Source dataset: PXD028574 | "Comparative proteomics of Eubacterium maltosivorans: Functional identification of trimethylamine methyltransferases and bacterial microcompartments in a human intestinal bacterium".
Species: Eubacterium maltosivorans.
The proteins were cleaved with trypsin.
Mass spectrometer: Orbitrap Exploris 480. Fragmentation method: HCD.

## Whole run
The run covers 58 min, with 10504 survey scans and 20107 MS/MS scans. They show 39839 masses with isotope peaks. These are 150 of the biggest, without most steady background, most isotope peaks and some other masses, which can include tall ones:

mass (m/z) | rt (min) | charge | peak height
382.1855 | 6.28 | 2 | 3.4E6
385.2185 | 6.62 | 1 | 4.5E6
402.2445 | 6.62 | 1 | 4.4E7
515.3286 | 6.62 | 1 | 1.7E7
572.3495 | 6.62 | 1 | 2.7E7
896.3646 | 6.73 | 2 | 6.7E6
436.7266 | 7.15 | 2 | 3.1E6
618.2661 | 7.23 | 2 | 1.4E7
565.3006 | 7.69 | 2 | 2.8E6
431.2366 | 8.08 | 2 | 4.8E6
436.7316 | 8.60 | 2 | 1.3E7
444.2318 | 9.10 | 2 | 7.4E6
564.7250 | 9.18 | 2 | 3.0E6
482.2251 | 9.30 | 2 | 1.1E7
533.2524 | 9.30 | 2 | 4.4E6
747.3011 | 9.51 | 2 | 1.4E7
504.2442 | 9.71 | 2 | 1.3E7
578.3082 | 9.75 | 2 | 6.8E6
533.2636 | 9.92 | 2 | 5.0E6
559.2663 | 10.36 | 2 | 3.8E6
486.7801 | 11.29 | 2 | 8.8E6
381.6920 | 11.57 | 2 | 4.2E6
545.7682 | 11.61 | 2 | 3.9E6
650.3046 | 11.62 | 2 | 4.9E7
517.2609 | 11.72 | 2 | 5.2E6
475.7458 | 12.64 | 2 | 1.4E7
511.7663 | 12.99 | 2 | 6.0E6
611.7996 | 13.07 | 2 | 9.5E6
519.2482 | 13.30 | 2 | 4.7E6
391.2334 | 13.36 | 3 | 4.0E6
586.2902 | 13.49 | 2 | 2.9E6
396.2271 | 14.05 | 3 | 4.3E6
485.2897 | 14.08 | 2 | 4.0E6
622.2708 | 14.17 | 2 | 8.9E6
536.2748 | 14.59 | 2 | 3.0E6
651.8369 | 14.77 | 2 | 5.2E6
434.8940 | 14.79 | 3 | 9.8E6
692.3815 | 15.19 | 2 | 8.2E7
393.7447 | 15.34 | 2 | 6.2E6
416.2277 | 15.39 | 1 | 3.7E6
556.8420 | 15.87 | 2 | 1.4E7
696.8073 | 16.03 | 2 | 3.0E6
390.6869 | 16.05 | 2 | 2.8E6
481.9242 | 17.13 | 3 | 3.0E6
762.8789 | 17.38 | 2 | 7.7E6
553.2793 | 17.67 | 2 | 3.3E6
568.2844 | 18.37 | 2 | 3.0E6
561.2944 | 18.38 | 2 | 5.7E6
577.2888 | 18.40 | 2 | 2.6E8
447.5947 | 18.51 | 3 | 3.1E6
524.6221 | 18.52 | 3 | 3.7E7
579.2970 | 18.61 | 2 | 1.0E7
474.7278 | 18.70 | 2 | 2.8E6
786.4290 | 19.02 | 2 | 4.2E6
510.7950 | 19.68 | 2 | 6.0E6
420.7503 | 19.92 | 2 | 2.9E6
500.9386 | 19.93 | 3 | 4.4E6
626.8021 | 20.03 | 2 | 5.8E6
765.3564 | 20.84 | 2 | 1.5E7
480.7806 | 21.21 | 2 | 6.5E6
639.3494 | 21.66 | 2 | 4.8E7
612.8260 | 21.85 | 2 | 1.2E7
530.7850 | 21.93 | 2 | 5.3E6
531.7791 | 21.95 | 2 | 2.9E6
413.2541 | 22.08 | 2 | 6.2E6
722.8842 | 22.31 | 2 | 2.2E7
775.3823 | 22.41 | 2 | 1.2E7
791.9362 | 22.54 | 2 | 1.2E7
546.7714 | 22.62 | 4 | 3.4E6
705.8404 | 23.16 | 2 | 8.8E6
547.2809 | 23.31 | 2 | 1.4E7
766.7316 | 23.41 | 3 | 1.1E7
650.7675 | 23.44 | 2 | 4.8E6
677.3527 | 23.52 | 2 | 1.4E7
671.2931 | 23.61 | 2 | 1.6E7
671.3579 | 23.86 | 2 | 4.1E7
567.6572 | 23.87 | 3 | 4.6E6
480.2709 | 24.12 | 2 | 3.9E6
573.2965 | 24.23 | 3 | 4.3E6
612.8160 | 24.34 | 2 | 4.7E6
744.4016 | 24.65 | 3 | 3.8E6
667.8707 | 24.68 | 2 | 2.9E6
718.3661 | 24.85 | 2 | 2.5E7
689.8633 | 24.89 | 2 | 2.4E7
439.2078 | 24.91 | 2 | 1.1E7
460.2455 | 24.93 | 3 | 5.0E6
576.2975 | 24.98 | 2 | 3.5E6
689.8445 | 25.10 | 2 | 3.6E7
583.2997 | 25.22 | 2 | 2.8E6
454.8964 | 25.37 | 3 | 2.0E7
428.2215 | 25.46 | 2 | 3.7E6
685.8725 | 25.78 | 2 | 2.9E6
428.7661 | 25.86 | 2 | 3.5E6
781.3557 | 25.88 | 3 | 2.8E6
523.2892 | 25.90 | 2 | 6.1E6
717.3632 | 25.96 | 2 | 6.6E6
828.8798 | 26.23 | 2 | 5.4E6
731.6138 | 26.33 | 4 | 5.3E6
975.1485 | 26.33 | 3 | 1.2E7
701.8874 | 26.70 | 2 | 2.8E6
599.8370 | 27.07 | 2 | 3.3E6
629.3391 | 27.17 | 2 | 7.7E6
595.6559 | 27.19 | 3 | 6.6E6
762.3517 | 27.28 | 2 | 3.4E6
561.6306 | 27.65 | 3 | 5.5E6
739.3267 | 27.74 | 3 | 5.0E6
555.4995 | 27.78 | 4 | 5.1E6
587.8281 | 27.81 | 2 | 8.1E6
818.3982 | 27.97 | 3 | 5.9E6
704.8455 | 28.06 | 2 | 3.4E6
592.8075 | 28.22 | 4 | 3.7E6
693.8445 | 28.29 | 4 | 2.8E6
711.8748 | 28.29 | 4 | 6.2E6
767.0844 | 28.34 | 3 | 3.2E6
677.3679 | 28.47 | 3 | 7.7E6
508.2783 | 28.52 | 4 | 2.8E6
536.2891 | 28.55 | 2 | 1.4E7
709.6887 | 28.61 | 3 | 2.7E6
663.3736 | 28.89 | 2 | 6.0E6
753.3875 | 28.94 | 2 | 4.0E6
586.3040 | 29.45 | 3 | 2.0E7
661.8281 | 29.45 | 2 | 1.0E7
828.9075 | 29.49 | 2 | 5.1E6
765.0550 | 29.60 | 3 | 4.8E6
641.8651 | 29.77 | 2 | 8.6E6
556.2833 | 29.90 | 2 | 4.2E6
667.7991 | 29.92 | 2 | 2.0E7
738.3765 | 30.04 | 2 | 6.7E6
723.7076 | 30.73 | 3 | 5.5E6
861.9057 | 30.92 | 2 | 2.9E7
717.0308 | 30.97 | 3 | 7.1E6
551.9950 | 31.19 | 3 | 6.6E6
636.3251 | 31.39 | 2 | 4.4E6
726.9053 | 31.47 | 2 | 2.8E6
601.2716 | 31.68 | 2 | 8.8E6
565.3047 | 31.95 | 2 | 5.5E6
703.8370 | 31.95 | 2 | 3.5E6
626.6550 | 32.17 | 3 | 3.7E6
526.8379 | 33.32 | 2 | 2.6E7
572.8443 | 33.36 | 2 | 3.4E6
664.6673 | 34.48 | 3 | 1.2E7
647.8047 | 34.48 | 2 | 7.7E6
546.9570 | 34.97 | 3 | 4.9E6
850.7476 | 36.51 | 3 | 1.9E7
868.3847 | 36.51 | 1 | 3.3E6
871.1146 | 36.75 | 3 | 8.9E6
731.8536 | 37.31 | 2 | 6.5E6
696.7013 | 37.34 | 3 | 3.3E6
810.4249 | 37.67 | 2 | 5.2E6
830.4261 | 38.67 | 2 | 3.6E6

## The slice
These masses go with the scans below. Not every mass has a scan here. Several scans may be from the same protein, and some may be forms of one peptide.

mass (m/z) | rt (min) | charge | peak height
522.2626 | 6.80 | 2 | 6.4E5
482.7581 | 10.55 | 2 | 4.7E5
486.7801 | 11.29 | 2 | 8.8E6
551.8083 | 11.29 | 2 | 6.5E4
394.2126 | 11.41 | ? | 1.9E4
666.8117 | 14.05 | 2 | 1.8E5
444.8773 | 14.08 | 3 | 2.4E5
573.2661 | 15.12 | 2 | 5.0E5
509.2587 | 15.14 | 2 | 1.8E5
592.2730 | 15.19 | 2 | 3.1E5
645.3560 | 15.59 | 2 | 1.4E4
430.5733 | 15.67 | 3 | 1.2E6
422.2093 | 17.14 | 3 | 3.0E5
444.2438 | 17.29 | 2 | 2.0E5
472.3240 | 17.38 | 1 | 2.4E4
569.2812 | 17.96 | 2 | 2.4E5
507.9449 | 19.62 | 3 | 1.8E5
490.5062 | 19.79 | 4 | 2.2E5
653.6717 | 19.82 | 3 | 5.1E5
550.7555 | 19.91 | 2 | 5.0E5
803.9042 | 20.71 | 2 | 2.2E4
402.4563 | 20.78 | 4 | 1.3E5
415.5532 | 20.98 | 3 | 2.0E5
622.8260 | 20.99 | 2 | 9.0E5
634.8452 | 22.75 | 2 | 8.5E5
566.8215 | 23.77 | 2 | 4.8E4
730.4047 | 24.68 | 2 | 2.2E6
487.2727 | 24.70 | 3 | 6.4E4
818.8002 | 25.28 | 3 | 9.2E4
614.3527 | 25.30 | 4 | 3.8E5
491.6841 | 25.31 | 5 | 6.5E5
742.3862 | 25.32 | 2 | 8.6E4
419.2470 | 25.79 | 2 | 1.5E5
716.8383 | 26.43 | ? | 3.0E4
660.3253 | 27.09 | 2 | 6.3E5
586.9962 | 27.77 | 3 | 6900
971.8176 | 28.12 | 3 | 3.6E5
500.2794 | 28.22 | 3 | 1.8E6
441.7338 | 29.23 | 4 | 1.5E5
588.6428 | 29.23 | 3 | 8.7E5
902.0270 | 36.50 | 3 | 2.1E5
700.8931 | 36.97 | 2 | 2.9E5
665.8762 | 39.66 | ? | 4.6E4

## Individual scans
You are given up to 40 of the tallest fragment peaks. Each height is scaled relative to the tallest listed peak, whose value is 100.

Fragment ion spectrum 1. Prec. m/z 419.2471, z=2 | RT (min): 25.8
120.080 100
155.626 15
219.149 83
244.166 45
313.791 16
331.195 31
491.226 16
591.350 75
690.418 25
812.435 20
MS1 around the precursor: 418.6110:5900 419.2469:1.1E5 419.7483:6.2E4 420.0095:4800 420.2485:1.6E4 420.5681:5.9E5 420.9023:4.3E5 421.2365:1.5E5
Match: FVFISPK
Match confidence: 0.99
From: Aspartate carbamoyltransferase (pyrB, A0A4P9C8L9)
Annotated peaks: 120.080 immonium F; 219.149 a2; 244.166 y2; 331.195 y3; 591.350 y5; 690.418 y6

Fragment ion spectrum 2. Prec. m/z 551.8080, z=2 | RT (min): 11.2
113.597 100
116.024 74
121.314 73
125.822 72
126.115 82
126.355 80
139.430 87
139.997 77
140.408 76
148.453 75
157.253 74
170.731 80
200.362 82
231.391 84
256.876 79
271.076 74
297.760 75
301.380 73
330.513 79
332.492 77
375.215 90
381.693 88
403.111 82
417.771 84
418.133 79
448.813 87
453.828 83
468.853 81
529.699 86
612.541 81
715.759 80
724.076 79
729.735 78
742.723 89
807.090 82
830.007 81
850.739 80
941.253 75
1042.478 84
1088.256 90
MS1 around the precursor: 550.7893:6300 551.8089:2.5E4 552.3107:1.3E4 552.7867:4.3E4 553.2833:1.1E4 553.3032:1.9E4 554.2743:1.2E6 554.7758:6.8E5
Match: unknown

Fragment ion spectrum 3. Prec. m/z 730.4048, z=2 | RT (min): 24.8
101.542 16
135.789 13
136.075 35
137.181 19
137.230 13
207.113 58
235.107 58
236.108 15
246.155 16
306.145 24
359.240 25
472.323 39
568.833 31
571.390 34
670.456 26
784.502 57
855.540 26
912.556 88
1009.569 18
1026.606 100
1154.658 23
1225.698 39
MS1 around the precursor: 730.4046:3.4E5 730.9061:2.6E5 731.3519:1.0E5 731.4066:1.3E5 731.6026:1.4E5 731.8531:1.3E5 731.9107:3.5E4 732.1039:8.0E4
Match: AYAQNGANVVLLAR
Match confidence: 0.99
From: 3-oxoacyl-ACP reductase (CPZ25_012155, A0A4P9C8Y0)
Annotated peaks: 136.075 immonium Y; 207.113 a2; 235.107 b2; 246.155 y2; 306.145 b3; 359.240 y3; 472.323 y4; 571.390 y5; 670.456 y6; 784.502 y7; 855.540 y8; 912.556 y9; 1009.569 y10-NH3; 1026.606 y10; 1154.658 y11; 1225.698 y12

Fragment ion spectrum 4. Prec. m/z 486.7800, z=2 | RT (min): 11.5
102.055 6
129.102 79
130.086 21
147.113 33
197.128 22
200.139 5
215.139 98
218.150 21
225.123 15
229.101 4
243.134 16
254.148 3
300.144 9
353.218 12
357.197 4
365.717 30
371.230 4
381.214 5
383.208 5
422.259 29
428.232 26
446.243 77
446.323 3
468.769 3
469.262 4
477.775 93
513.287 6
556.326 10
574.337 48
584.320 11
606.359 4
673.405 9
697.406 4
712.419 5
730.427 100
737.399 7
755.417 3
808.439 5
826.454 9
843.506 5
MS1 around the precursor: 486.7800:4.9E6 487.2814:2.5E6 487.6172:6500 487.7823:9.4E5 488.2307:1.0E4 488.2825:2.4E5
Match: ELGVKPMAK
Match confidence: 0.99
From: Acetyl-CoA acetyltransferase (CPZ25_015195, A0A4V1GMA6)
Annotated peaks: 102.055 a1; 129.102 y1-H2O; 130.086 y1-NH3; 147.113 y1; 200.139 y2-H2O; 215.139 a2; 218.150 y2; 225.123 b2-H2O; 229.101 int(PM); 243.134 b2; 357.197 int(KPM); 365.717 y7^2+; 381.214 b4-H2O; 422.259 y8^2+; 428.232 y4-H2O; 446.243 y4; 477.775 precursor-H2O^2+; 574.337 y5; 606.359 b6-H2O; 673.405 y6; 730.427 y7; 737.399 b7-H2O; 755.417 b7; 808.439 b8-H2O; 826.454 b8; 843.506 y8

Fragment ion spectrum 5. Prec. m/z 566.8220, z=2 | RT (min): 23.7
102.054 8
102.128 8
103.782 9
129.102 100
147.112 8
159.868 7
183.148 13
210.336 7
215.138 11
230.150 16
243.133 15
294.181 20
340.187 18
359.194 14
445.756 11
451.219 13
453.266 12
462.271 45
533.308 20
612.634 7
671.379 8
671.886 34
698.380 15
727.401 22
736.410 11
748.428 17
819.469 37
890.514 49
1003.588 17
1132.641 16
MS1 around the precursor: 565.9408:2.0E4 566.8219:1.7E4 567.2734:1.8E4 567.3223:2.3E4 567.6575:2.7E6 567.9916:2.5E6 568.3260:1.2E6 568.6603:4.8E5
Match: EIAASKAPAFK
Match confidence: 0.99
From: HU family DNA-binding protein (CPZ25_009200, A0A4P9C9X5)
Annotated peaks: 102.054 a1; 129.102 y1-H2O; 147.112 y1; 215.138 a2; 243.133 b2; 294.181 y2; 445.756 y9^2+; 462.271 y4; 533.308 y5; 671.379 b7; 748.428 y7; 819.469 y8; 890.514 y9; 1003.588 y10

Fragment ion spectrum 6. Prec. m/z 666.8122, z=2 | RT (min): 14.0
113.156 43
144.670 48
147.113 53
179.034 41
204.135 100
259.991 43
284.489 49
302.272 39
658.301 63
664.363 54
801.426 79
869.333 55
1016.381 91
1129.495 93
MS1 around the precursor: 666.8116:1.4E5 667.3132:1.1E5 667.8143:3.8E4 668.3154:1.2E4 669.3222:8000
Match: SGSNDAHAEFLGK
Match confidence: 0.90
From: M18 family aminopeptidase (CPZ25_005430, A0A4P9C837)
Annotated peaks: 147.113 y1; 204.135 y2; 658.301 precursor-NH3^2+; 664.363 y6; 801.426 y7; 869.333 b9; 1129.495 b11

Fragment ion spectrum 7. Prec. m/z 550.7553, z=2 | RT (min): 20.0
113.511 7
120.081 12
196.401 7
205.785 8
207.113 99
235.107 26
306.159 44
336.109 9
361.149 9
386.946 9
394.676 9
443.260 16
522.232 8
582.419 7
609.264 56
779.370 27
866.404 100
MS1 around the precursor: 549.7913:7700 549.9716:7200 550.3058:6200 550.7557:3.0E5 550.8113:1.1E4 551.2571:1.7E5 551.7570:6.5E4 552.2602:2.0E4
Match: SFSGISTDMR
Match confidence: 0.99
From: Uroporphyrinogen decarboxylase (CPZ25_002775, A0A4P9C6Q8)
Annotated peaks: 120.081 immonium F; 207.113 a2; 235.107 b2; 306.159 y2; 361.149 b4-H2O; 522.232 y4; 609.264 y5; 779.370 y7; 866.404 y8

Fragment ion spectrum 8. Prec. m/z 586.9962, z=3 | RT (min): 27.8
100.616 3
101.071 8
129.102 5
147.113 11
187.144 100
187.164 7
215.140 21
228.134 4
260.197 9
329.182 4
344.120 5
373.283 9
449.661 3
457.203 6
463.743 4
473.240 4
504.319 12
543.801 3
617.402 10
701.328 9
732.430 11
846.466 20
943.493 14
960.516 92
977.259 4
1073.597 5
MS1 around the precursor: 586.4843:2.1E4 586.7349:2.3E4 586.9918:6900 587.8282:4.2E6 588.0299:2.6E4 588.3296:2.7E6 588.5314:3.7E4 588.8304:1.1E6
Match: QISKRVMGMGEPALLK selected as M+1
Match confidence: 0.40
Competing matches: anything else (0.60)
From: Aminotransferase (CPZ25_014140, A0A4P9CA57), if the peptide is right
Annotated peaks: 101.071 a1; 129.102 y1-H2O; 147.113 y1; 187.144 y3^2+; 260.197 y2; 329.182 b3; 373.283 y3

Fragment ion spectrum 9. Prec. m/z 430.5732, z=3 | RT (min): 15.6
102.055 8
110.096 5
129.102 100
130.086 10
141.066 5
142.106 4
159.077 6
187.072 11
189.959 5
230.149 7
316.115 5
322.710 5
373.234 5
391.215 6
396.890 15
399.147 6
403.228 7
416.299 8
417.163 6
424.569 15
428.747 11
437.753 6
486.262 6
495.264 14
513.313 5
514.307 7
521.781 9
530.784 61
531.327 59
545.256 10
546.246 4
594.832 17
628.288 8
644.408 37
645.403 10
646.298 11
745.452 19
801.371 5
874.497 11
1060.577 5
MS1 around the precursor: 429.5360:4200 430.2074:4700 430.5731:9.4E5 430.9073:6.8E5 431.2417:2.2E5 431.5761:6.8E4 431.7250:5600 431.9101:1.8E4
Match: TKADETIDRLK
Match confidence: 0.99
From: YtxH domain-containing protein (CPZ25_000155, A0A4P9C3B5)
Annotated peaks: 102.055 immonium E; 129.102 y1-H2O; 130.086 y1-NH3; 159.077 int(AD-CO); 187.072 int(AD); 230.149 b2; 316.115 int(ADE); 322.710 y5^2+; 373.234 y6^2+; 396.890 y10^3+; 416.299 y3; 417.163 int(ADET); 424.569 precursor-H2O^3+; 428.747 y7-H2O^2+; 437.753 y7^2+; 486.262 y8-H2O^2+; 495.264 y8^2+; 513.313 y4-H2O; 521.781 y9-H2O^2+; 530.784 y9^2+; 531.327 y4; 545.256 b5; 594.832 y10^2+; 628.288 b6-H2O; 644.408 y5; 646.298 b6; 745.452 y6; 874.497 y7; 1060.577 y9

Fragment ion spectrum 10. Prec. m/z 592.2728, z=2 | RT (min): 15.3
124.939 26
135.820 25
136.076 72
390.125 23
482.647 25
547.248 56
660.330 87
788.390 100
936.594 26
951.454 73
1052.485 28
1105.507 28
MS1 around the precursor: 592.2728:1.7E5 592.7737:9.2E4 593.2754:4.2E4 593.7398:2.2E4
Match: MTYQLEENR
Match confidence: 0.99
From: N-acetyltransferase (CPZ25_003775, A0A4P9C797)
Annotated peaks: 136.076 immonium Y; 547.248 y4; 660.330 y5; 788.390 y6; 951.454 y7

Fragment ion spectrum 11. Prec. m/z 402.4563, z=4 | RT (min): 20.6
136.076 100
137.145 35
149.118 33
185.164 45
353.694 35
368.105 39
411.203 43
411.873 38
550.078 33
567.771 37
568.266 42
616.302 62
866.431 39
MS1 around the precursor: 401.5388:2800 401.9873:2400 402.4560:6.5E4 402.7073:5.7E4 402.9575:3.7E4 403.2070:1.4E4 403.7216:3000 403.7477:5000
Match: YIVPHMKEQNYGK
Match confidence: 0.90
From: 3-oxoacyl-ACP reductase (CPZ25_012155, A0A4P9C8Y0)
Annotated peaks: 136.076 immonium Y; 411.203 y10^3+; 567.771 y9^2+; 616.302 y10^2+; 866.431 y7

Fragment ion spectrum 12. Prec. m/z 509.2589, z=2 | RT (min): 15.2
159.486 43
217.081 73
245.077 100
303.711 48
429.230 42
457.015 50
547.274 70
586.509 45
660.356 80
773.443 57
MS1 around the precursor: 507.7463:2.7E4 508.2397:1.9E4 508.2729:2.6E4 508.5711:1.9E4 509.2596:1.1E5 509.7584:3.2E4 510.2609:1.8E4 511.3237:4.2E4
Match: DELIAEAEK
Match confidence: 0.90
From: Butyryl-CoA:acetate CoA-transferase (CPZ25_020360, A0A4P9CD14)
Annotated peaks: 217.081 a2; 245.077 b2; 547.274 y5; 660.356 y6; 773.443 y7

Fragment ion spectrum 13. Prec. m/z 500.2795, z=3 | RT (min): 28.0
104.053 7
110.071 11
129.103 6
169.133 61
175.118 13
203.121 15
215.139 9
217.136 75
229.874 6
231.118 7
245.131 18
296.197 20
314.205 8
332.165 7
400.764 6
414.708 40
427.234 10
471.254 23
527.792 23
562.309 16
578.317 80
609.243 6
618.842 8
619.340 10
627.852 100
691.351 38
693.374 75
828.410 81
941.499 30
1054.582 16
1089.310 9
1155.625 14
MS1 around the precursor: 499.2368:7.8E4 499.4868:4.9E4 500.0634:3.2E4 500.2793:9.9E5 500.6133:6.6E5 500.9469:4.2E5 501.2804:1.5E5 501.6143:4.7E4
Match: IMVTLLHEMQKR
Match confidence: 0.99
From: Acetyl-CoA acetyltransferase (CPZ25_015195, A0A4V1GMA6)
Annotated peaks: 104.053 immonium M; 110.071 immonium H; 175.118 y1; 203.121 int(MV-CO); 215.139 int(TL); 217.136 a2; 231.118 int(MV); 245.131 b2; 296.197 int(VTL-H2O); 314.205 int(VTL); 332.165 int(MVT); 414.708 y6^2+; 427.234 b4-H2O; 471.254 y7^2+; 527.792 y8^2+; 562.309 y4; 578.317 y9^2+; 618.842 y10-H2O^2+; 619.340 y10-NH3^2+; 627.852 y10^2+; 691.351 y5; 693.374 y11^2+; 828.410 y6; 941.499 y7; 1054.582 y8; 1155.625 y9

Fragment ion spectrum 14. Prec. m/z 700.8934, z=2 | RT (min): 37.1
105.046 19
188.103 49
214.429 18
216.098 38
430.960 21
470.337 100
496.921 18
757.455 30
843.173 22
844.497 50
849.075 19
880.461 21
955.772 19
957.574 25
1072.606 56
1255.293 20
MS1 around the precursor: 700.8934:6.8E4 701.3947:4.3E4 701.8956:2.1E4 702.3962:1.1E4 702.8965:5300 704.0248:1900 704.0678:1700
Match: NTLDLSC(+71.04)IPLLK
Match confidence: 0.75
Competing matches: anything else (0.25)
From: 3-deoxy-7-phosphoheptulonate synthase (aroF, A0A4P9C9W5), if the peptide is right
Annotated peaks: 188.103 a2; 216.098 b2; 470.337 y4; 757.455 y6; 844.497 y7; 957.574 y8; 1072.606 y9

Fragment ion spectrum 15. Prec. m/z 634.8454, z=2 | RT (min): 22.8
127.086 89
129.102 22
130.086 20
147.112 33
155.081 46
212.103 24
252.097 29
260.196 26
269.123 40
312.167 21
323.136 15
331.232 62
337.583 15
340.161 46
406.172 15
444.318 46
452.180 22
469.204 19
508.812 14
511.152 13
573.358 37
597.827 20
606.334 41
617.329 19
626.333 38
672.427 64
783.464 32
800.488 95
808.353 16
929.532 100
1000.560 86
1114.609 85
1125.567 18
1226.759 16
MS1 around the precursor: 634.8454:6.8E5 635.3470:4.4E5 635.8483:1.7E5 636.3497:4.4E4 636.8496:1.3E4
Match: GPNAEQVEIALK
Match confidence: 0.99
From: Transketolase (CPZ25_010845, A0A4P9C8J2)
Annotated peaks: 127.086 a2; 129.102 y1-H2O; 130.086 y1-NH3; 147.112 y1; 155.081 b2; 212.103 int(PN); 252.097 b3-NH3; 260.196 y2; 269.123 b3; 312.167 a4; 323.136 b4-NH3; 331.232 y3; 340.161 b4; 444.318 y4; 452.180 b5-NH3; 469.204 b5; 573.358 y5; 597.827 y11-NH3^2+; 606.334 y11^2+; 626.333 precursor-NH3^2+; 672.427 y6; 783.464 y7-NH3; 800.488 y7; 808.353 b8-NH3; 929.532 y8; 1000.560 y9; 1114.609 y10

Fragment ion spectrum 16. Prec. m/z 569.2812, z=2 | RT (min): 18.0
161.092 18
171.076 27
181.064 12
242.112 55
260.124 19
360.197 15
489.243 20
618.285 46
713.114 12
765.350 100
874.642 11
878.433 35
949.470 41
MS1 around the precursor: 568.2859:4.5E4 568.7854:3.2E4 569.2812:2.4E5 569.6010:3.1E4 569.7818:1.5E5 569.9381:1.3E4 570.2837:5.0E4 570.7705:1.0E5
Match: STALFEEANR
Match confidence: 0.99
From: Glutamate-1-semialdehyde 2,1-aminomutase (hemL, A0A4P9CDY9)
Annotated peaks: 161.092 a2; 171.076 b2-H2O; 242.112 b3-H2O; 260.124 b3; 360.197 y3; 489.243 y4; 618.285 y5; 765.350 y6; 878.433 y7; 949.470 y8

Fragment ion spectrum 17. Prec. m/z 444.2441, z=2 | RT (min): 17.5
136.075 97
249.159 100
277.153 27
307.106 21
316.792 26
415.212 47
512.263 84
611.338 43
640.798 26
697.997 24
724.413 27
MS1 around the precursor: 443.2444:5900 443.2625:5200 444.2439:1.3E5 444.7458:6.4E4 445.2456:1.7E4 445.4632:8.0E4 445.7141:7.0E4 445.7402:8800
Match: YIVPHMK
Match confidence: 0.99
From: 3-oxoacyl-ACP reductase (CPZ25_012155, A0A4P9C8Y0)
Annotated peaks: 136.075 immonium Y; 249.159 a2; 277.153 b2; 415.212 y3; 512.263 y4; 611.338 y5; 724.413 y6

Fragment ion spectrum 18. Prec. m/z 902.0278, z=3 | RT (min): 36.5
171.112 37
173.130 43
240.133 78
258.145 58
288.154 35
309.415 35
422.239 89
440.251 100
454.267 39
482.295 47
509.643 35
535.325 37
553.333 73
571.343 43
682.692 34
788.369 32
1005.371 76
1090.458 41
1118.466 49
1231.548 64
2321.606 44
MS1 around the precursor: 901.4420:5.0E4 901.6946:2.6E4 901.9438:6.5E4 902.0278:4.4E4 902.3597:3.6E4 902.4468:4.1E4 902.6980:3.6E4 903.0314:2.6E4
Match: unassigned

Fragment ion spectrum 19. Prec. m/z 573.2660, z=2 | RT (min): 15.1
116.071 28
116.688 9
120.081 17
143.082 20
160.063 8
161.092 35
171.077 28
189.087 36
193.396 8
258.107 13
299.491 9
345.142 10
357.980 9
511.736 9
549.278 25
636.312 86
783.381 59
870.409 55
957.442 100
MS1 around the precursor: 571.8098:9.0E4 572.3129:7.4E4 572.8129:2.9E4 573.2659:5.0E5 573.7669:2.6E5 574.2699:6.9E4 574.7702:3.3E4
Match: STSSFSC(+71.04)LSR
Match confidence: 0.70
Competing matches: anything else (0.30)
From: Keratin, type II cytoskeletal 2 epidermal (KRT2, P35908, Homo sapiens) (or a close relative), a common contaminant, if the peptide is right
Annotated peaks: 120.081 immonium F; 161.092 a2; 171.077 b2-H2O; 189.087 b2; 258.107 b3-H2O; 345.142 b4-H2O; 549.278 y4; 636.312 y5; 783.381 y6; 870.409 y7; 957.442 y8

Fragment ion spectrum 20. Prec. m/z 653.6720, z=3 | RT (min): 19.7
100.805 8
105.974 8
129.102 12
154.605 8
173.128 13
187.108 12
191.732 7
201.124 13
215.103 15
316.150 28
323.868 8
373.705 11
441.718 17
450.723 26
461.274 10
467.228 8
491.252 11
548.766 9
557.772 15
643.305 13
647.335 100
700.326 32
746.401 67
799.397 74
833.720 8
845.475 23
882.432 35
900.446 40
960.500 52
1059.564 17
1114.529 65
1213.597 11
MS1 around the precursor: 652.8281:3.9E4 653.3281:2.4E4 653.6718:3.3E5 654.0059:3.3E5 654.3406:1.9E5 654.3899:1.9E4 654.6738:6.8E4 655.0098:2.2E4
Match: LREEDGVTVDVVGEEKGK
Match confidence: 0.99
From: Type 1 glutamine amidotransferase (CPZ25_011030, A0A4P9C8I1)
Annotated peaks: 129.102 y1-H2O; 173.128 int(VT-CO); 187.108 y2-NH3; 201.124 int(VT); 215.103 int(VD); 316.150 int(TVD); 373.705 y7^2+; 441.718 b8-H2O^2+; 450.723 b8^2+; 461.274 y4; 491.252 b9-H2O^2+; 548.766 b10-H2O^2+; 557.772 b10^2+; 643.305 b5; 647.335 y6; 700.326 b6; 746.401 y7; 799.397 b7; 845.475 y8; 882.432 b8-H2O; 900.446 b8; 960.500 y9; 1059.564 y10; 1114.529 b10; 1213.597 b11

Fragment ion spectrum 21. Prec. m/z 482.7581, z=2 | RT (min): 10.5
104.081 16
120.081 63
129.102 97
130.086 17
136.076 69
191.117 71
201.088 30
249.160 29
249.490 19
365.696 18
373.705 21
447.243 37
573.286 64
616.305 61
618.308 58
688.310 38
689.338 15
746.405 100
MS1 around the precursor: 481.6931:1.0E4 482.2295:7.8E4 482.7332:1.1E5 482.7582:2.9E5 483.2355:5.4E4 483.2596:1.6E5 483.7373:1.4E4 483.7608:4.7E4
Match: no confident match

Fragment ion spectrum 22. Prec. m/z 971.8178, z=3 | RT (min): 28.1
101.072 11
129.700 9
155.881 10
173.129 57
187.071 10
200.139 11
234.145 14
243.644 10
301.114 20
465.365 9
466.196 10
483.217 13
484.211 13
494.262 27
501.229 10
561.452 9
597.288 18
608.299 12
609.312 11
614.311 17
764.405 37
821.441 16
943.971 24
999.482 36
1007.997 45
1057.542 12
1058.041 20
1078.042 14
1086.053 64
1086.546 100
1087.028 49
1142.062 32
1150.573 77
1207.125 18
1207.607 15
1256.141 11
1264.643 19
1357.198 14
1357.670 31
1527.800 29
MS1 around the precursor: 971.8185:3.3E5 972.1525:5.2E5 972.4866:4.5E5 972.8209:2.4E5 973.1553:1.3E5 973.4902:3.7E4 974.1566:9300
Match: TVGENIEGVQNMNPEVIRPVENPYSK
Match confidence: 0.90
From: Dihydroxy-acid dehydratase (ilvD, A0A4P9C8D8)
Annotated peaks: 101.072 immonium Q; 173.129 a2; 187.071 int(GE); 234.145 y2; 301.114 int(GEN); 483.217 b5-H2O; 484.211 b5-NH3; 494.262 y4; 501.229 b5; 597.288 b6-NH3; 608.299 y5; 614.311 b6; 764.405 y13^2+; 821.441 y14^2+; 943.971 y16^2+; 999.482 y17-NH3^2+; 1007.997 y17^2+; 1057.542 y18^2+; 1058.041 y18^2+ 13C; 1086.053 y19^2+; 1086.546 y19^2+ 13C; 1142.062 y20-NH3^2+; 1150.573 y20^2+; 1207.125 y21^2+; 1527.800 y13

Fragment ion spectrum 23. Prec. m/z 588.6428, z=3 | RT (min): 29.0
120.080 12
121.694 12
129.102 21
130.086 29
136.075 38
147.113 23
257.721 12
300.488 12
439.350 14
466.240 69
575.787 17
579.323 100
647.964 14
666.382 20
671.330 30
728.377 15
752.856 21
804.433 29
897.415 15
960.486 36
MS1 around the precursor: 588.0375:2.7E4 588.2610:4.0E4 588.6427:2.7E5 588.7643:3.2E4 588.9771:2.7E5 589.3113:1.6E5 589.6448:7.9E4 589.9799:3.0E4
Match: RPPDLPQYMKDYIK
Match confidence: 0.99
From: Type 1 glutamine amidotransferase (CPZ25_011030, A0A4P9C8I1)
Annotated peaks: 129.102 y1-H2O; 130.086 y1-NH3; 136.075 immonium Y; 147.113 y1; 466.240 b4; 579.323 b5; 666.382 y5; 671.330 b11^2+; 752.856 b12^2+; 804.433 b7; 960.486 y7

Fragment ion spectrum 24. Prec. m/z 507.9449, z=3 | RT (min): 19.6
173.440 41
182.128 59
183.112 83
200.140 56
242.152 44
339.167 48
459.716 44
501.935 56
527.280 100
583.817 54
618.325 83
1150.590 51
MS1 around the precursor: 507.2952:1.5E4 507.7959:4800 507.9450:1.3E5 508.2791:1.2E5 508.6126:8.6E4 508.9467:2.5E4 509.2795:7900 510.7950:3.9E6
Match: QVGAILQGHPDMKK
Match confidence: 0.60
Competing matches: anything else (0.40)
From: Transketolase (CPZ25_010845, A0A4P9C8J2), if the peptide is right
Annotated peaks: 200.140 a2; 242.152 int(LQ); 339.167 b4-NH3; 501.935 precursor-H2O^3+; 527.280 y9^2+; 583.817 y10^2+; 618.325 y5

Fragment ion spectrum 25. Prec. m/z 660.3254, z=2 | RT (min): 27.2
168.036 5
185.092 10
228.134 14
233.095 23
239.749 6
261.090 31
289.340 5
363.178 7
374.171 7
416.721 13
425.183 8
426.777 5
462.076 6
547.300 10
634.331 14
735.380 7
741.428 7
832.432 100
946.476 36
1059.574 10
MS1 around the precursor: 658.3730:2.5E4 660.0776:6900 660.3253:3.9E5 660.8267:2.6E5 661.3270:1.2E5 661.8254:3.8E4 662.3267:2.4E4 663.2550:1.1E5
Match: EMLNPTSAIMGR
Match confidence: 0.99
From: Dihydroxy-acid dehydratase (ilvD, A0A4P9C8D8)
Annotated peaks: 228.134 int(LN); 233.095 a2; 261.090 b2; 363.178 y3; 374.171 b3; 416.721 y8^2+; 547.300 y5; 634.331 y6; 735.380 y7; 832.432 y8; 946.476 y9

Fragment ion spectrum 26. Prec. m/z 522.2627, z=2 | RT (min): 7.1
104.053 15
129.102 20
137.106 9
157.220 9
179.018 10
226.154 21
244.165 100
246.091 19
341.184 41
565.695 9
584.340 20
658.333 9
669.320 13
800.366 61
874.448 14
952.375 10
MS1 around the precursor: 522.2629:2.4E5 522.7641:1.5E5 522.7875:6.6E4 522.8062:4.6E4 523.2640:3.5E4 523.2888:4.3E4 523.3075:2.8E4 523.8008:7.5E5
Match: MNVDPKDPK
Match confidence: 0.90
From: Transketolase (CPZ25_010845, A0A4P9C8J2)
Annotated peaks: 104.053 immonium M; 129.102 y1-H2O; 226.154 y2-H2O; 244.165 y2; 246.091 b2; 341.184 y3-H2O; 584.340 y5; 800.366 b7

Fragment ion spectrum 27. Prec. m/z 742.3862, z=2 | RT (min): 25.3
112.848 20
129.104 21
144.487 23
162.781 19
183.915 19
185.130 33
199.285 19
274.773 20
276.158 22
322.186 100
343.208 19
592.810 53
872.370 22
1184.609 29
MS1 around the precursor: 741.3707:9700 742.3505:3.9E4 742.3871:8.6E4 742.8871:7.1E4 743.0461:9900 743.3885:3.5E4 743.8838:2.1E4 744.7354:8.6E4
Match: ALDPQLENVVEEK
Match confidence: 0.90
From: Ribulokinase (araB, A0A4P9C5G8)
Annotated peaks: 129.104 y1-H2O; 185.130 b2; 276.158 y2; 592.810 y10^2+; 1184.609 y10

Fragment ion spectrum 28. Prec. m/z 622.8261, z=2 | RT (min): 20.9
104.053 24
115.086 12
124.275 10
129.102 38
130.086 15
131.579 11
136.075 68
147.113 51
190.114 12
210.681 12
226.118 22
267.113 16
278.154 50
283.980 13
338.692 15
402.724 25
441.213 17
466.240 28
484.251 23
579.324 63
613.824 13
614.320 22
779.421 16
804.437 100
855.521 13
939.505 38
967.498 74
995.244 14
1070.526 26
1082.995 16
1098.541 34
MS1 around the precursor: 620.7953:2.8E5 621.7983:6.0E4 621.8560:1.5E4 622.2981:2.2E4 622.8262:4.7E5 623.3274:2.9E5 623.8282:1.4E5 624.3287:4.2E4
Relative to scan 23, the neutral mass is about 519.27 Da lighter. The peaks in common include scan 23's b4, b5, b7 and y1. Moved by the same mass: that scan's y7 to 441.213 (y3 here).
Match: RPPDLPQYMK
Match confidence: 0.99
From: Type 1 glutamine amidotransferase (CPZ25_011030, A0A4P9C8I1)
Annotated peaks: 104.053 immonium M; 129.102 y1-H2O; 130.086 y1-NH3; 136.075 immonium Y; 147.113 y1; 226.118 int(PQ); 278.154 y2; 338.692 b6^2+; 402.724 b7^2+; 441.213 y3; 466.240 b4; 484.251 b8^2+; 579.324 b5; 613.824 precursor-H2O^2+; 614.320 precursor-NH3^2+; 804.437 b7; 939.505 a8; 967.498 b8; 1070.526 y9-H2O; 1098.541 b9

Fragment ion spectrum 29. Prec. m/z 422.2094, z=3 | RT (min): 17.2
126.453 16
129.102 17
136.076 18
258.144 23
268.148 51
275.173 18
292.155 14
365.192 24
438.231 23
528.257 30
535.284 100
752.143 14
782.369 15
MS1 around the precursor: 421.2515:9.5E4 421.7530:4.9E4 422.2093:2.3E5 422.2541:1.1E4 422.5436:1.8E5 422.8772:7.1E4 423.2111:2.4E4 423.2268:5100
Match: NIHYMAPYQK
Match confidence: 0.99
From: Hydrolase (CPZ25_008270, A0A4P9C7H4)
Annotated peaks: 129.102 y1-H2O; 136.076 immonium Y; 258.144 y2-NH3; 268.148 y4^2+; 275.173 y2; 365.192 b3; 438.231 y3; 528.257 b4; 535.284 y4

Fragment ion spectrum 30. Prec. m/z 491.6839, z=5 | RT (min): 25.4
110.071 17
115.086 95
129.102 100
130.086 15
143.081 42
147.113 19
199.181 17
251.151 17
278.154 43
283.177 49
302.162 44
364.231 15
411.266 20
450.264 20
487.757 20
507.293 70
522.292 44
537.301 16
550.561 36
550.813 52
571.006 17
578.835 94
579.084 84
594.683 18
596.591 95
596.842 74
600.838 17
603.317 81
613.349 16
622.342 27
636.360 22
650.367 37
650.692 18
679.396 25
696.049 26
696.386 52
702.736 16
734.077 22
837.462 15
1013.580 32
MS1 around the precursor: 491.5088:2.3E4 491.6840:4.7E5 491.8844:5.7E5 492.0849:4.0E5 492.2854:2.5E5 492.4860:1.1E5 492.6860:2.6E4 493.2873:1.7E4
Match: AALLHIKETEHVVPGKKPVEMK
Match confidence: 0.90
From: Propanediol dehydratase medium subunit PduD (pduD, A0A4P9C8G2)
Annotated peaks: 110.071 immonium H; 115.086 a2; 129.102 y1-H2O; 130.086 y1-NH3; 143.081 b2; 147.113 y1; 278.154 y2; 283.177 int(PGK); 302.162 y5^2+; 450.264 y12^3+; 507.293 y9^2+; 603.317 y5; 622.342 b11^2+; 650.367 y17^3+; 696.049 y18^3+; 696.386 y18^3+ 13C; 1013.580 y9

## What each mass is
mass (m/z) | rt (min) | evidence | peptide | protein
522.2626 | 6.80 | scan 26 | MNVDPKDPK | Transketolase (A0A4P9C8J2)
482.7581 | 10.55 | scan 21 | unassigned | -
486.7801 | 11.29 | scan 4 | ELGVKPMAK | Acetyl-CoA acetyltransferase (A0A4V1GMA6)
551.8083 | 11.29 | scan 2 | unassigned | -
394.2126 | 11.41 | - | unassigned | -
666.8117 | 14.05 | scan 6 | SGSNDAHAEFLGK | M18 family aminopeptidase (A0A4P9C837)
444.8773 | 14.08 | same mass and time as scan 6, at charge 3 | SGSNDAHAEFLGK | M18 family aminopeptidase (A0A4P9C837)
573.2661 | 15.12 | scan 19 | STSSFSC(+71.04)LSR (uncertain) | KRT2 of Homo sapiens (or a close relative), a contaminant, if the peptide is right
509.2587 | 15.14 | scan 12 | DELIAEAEK | Butyryl-CoA:acetate CoA-transferase (A0A4P9CD14)
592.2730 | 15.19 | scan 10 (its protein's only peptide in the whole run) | MTYQLEENR | N-acetyltransferase (A0A4P9C797) (rests on one peptide)
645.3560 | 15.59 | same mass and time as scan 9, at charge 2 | TKADETIDRLK | YtxH domain-containing protein (A0A4P9C3B5)
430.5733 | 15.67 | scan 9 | TKADETIDRLK | YtxH domain-containing protein (A0A4P9C3B5)
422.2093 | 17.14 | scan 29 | NIHYMAPYQK | Hydrolase (A0A4P9C7H4)
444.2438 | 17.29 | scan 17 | YIVPHMK | 3-oxoacyl-ACP reductase (A0A4P9C8Y0)
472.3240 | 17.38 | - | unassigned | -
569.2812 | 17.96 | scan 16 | STALFEEANR | hemL
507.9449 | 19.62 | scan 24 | QVGAILQGHPDMKK (uncertain) | Transketolase (A0A4P9C8J2), if the peptide is right
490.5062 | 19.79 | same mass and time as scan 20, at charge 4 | LREEDGVTVDVVGEEKGK | Type 1 glutamine amidotransferase (A0A4P9C8I1)
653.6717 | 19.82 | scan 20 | LREEDGVTVDVVGEEKGK | Type 1 glutamine amidotransferase (A0A4P9C8I1)
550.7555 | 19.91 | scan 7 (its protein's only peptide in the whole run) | SFSGISTDMR | Uroporphyrinogen decarboxylase (A0A4P9C6Q8) (rests on one peptide)
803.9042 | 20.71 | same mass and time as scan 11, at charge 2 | YIVPHMKEQNYGK | 3-oxoacyl-ACP reductase (A0A4P9C8Y0)
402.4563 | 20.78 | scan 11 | YIVPHMKEQNYGK | 3-oxoacyl-ACP reductase (A0A4P9C8Y0)
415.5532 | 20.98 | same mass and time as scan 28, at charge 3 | RPPDLPQYMK | Type 1 glutamine amidotransferase (A0A4P9C8I1)
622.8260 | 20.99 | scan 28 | RPPDLPQYMK | Type 1 glutamine amidotransferase (A0A4P9C8I1)
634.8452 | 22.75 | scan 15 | GPNAEQVEIALK | Transketolase (A0A4P9C8J2)
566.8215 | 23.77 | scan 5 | EIAASKAPAFK | HU family DNA-binding protein (A0A4P9C9X5)
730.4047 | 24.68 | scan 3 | AYAQNGANVVLLAR | 3-oxoacyl-ACP reductase (A0A4P9C8Y0)
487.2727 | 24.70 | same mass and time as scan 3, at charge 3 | AYAQNGANVVLLAR | 3-oxoacyl-ACP reductase (A0A4P9C8Y0)
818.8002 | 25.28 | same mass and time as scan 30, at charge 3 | AALLHIKETEHVVPGKKPVEMK | pduD
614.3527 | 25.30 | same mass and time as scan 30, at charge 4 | AALLHIKETEHVVPGKKPVEMK | pduD
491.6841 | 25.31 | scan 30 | AALLHIKETEHVVPGKKPVEMK | pduD
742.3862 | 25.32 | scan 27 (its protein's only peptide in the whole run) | ALDPQLENVVEEK | araB (rests on one peptide)
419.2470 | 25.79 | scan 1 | FVFISPK | pyrB
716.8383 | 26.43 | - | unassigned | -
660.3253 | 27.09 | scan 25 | EMLNPTSAIMGR | ilvD
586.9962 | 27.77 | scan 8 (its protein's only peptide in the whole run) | QISKRVMGMGEPALLK selected as M+1 (only a guess) | Aminotransferase (A0A4P9CA57), if the peptide is right (rests on one peptide)
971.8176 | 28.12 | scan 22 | TVGENIEGVQNMNPEVIRPVENPYSK | ilvD
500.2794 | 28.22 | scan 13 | IMVTLLHEMQKR | Acetyl-CoA acetyltransferase (A0A4V1GMA6)
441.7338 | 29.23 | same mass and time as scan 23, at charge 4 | RPPDLPQYMKDYIK | Type 1 glutamine amidotransferase (A0A4P9C8I1)
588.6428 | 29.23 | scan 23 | RPPDLPQYMKDYIK | Type 1 glutamine amidotransferase (A0A4P9C8I1)
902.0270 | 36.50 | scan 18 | unassigned | -
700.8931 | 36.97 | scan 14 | NTLDLSC(+71.04)IPLLK (uncertain) | aroF, if the peptide is right
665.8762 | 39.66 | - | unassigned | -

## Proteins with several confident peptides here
- Scans 3, 11 and 17: 3 peptides of 3-oxoacyl-ACP reductase (CPZ25_012155, A0A4P9C8Y0). These scans cover residues 25-38 and 124-136 of its 255 residues.
- Scans 4 and 13: 2 peptides of Acetyl-CoA acetyltransferase (CPZ25_015195, A0A4V1GMA6). These scans cover residues 267-275 and 358-369 of its 393 residues.
- Scans 15 and 26: 2 peptides of Transketolase (CPZ25_010845, A0A4P9C8J2). These scans cover residues 45-53 and 254-265 of its 269 residues. Scan 24 may belong here too.
- Scans 20, 23 and 28: 3 peptides of Type 1 glutamine amidotransferase (CPZ25_011030, A0A4P9C8I1). These scans cover residues 25-42 and 154-167 of its 171 residues.
- Scans 22 and 25: 2 peptides of Dihydroxy-acid dehydratase (ilvD, A0A4P9C8D8). These scans cover residues 344-369 and 442-453 of its 552 residues.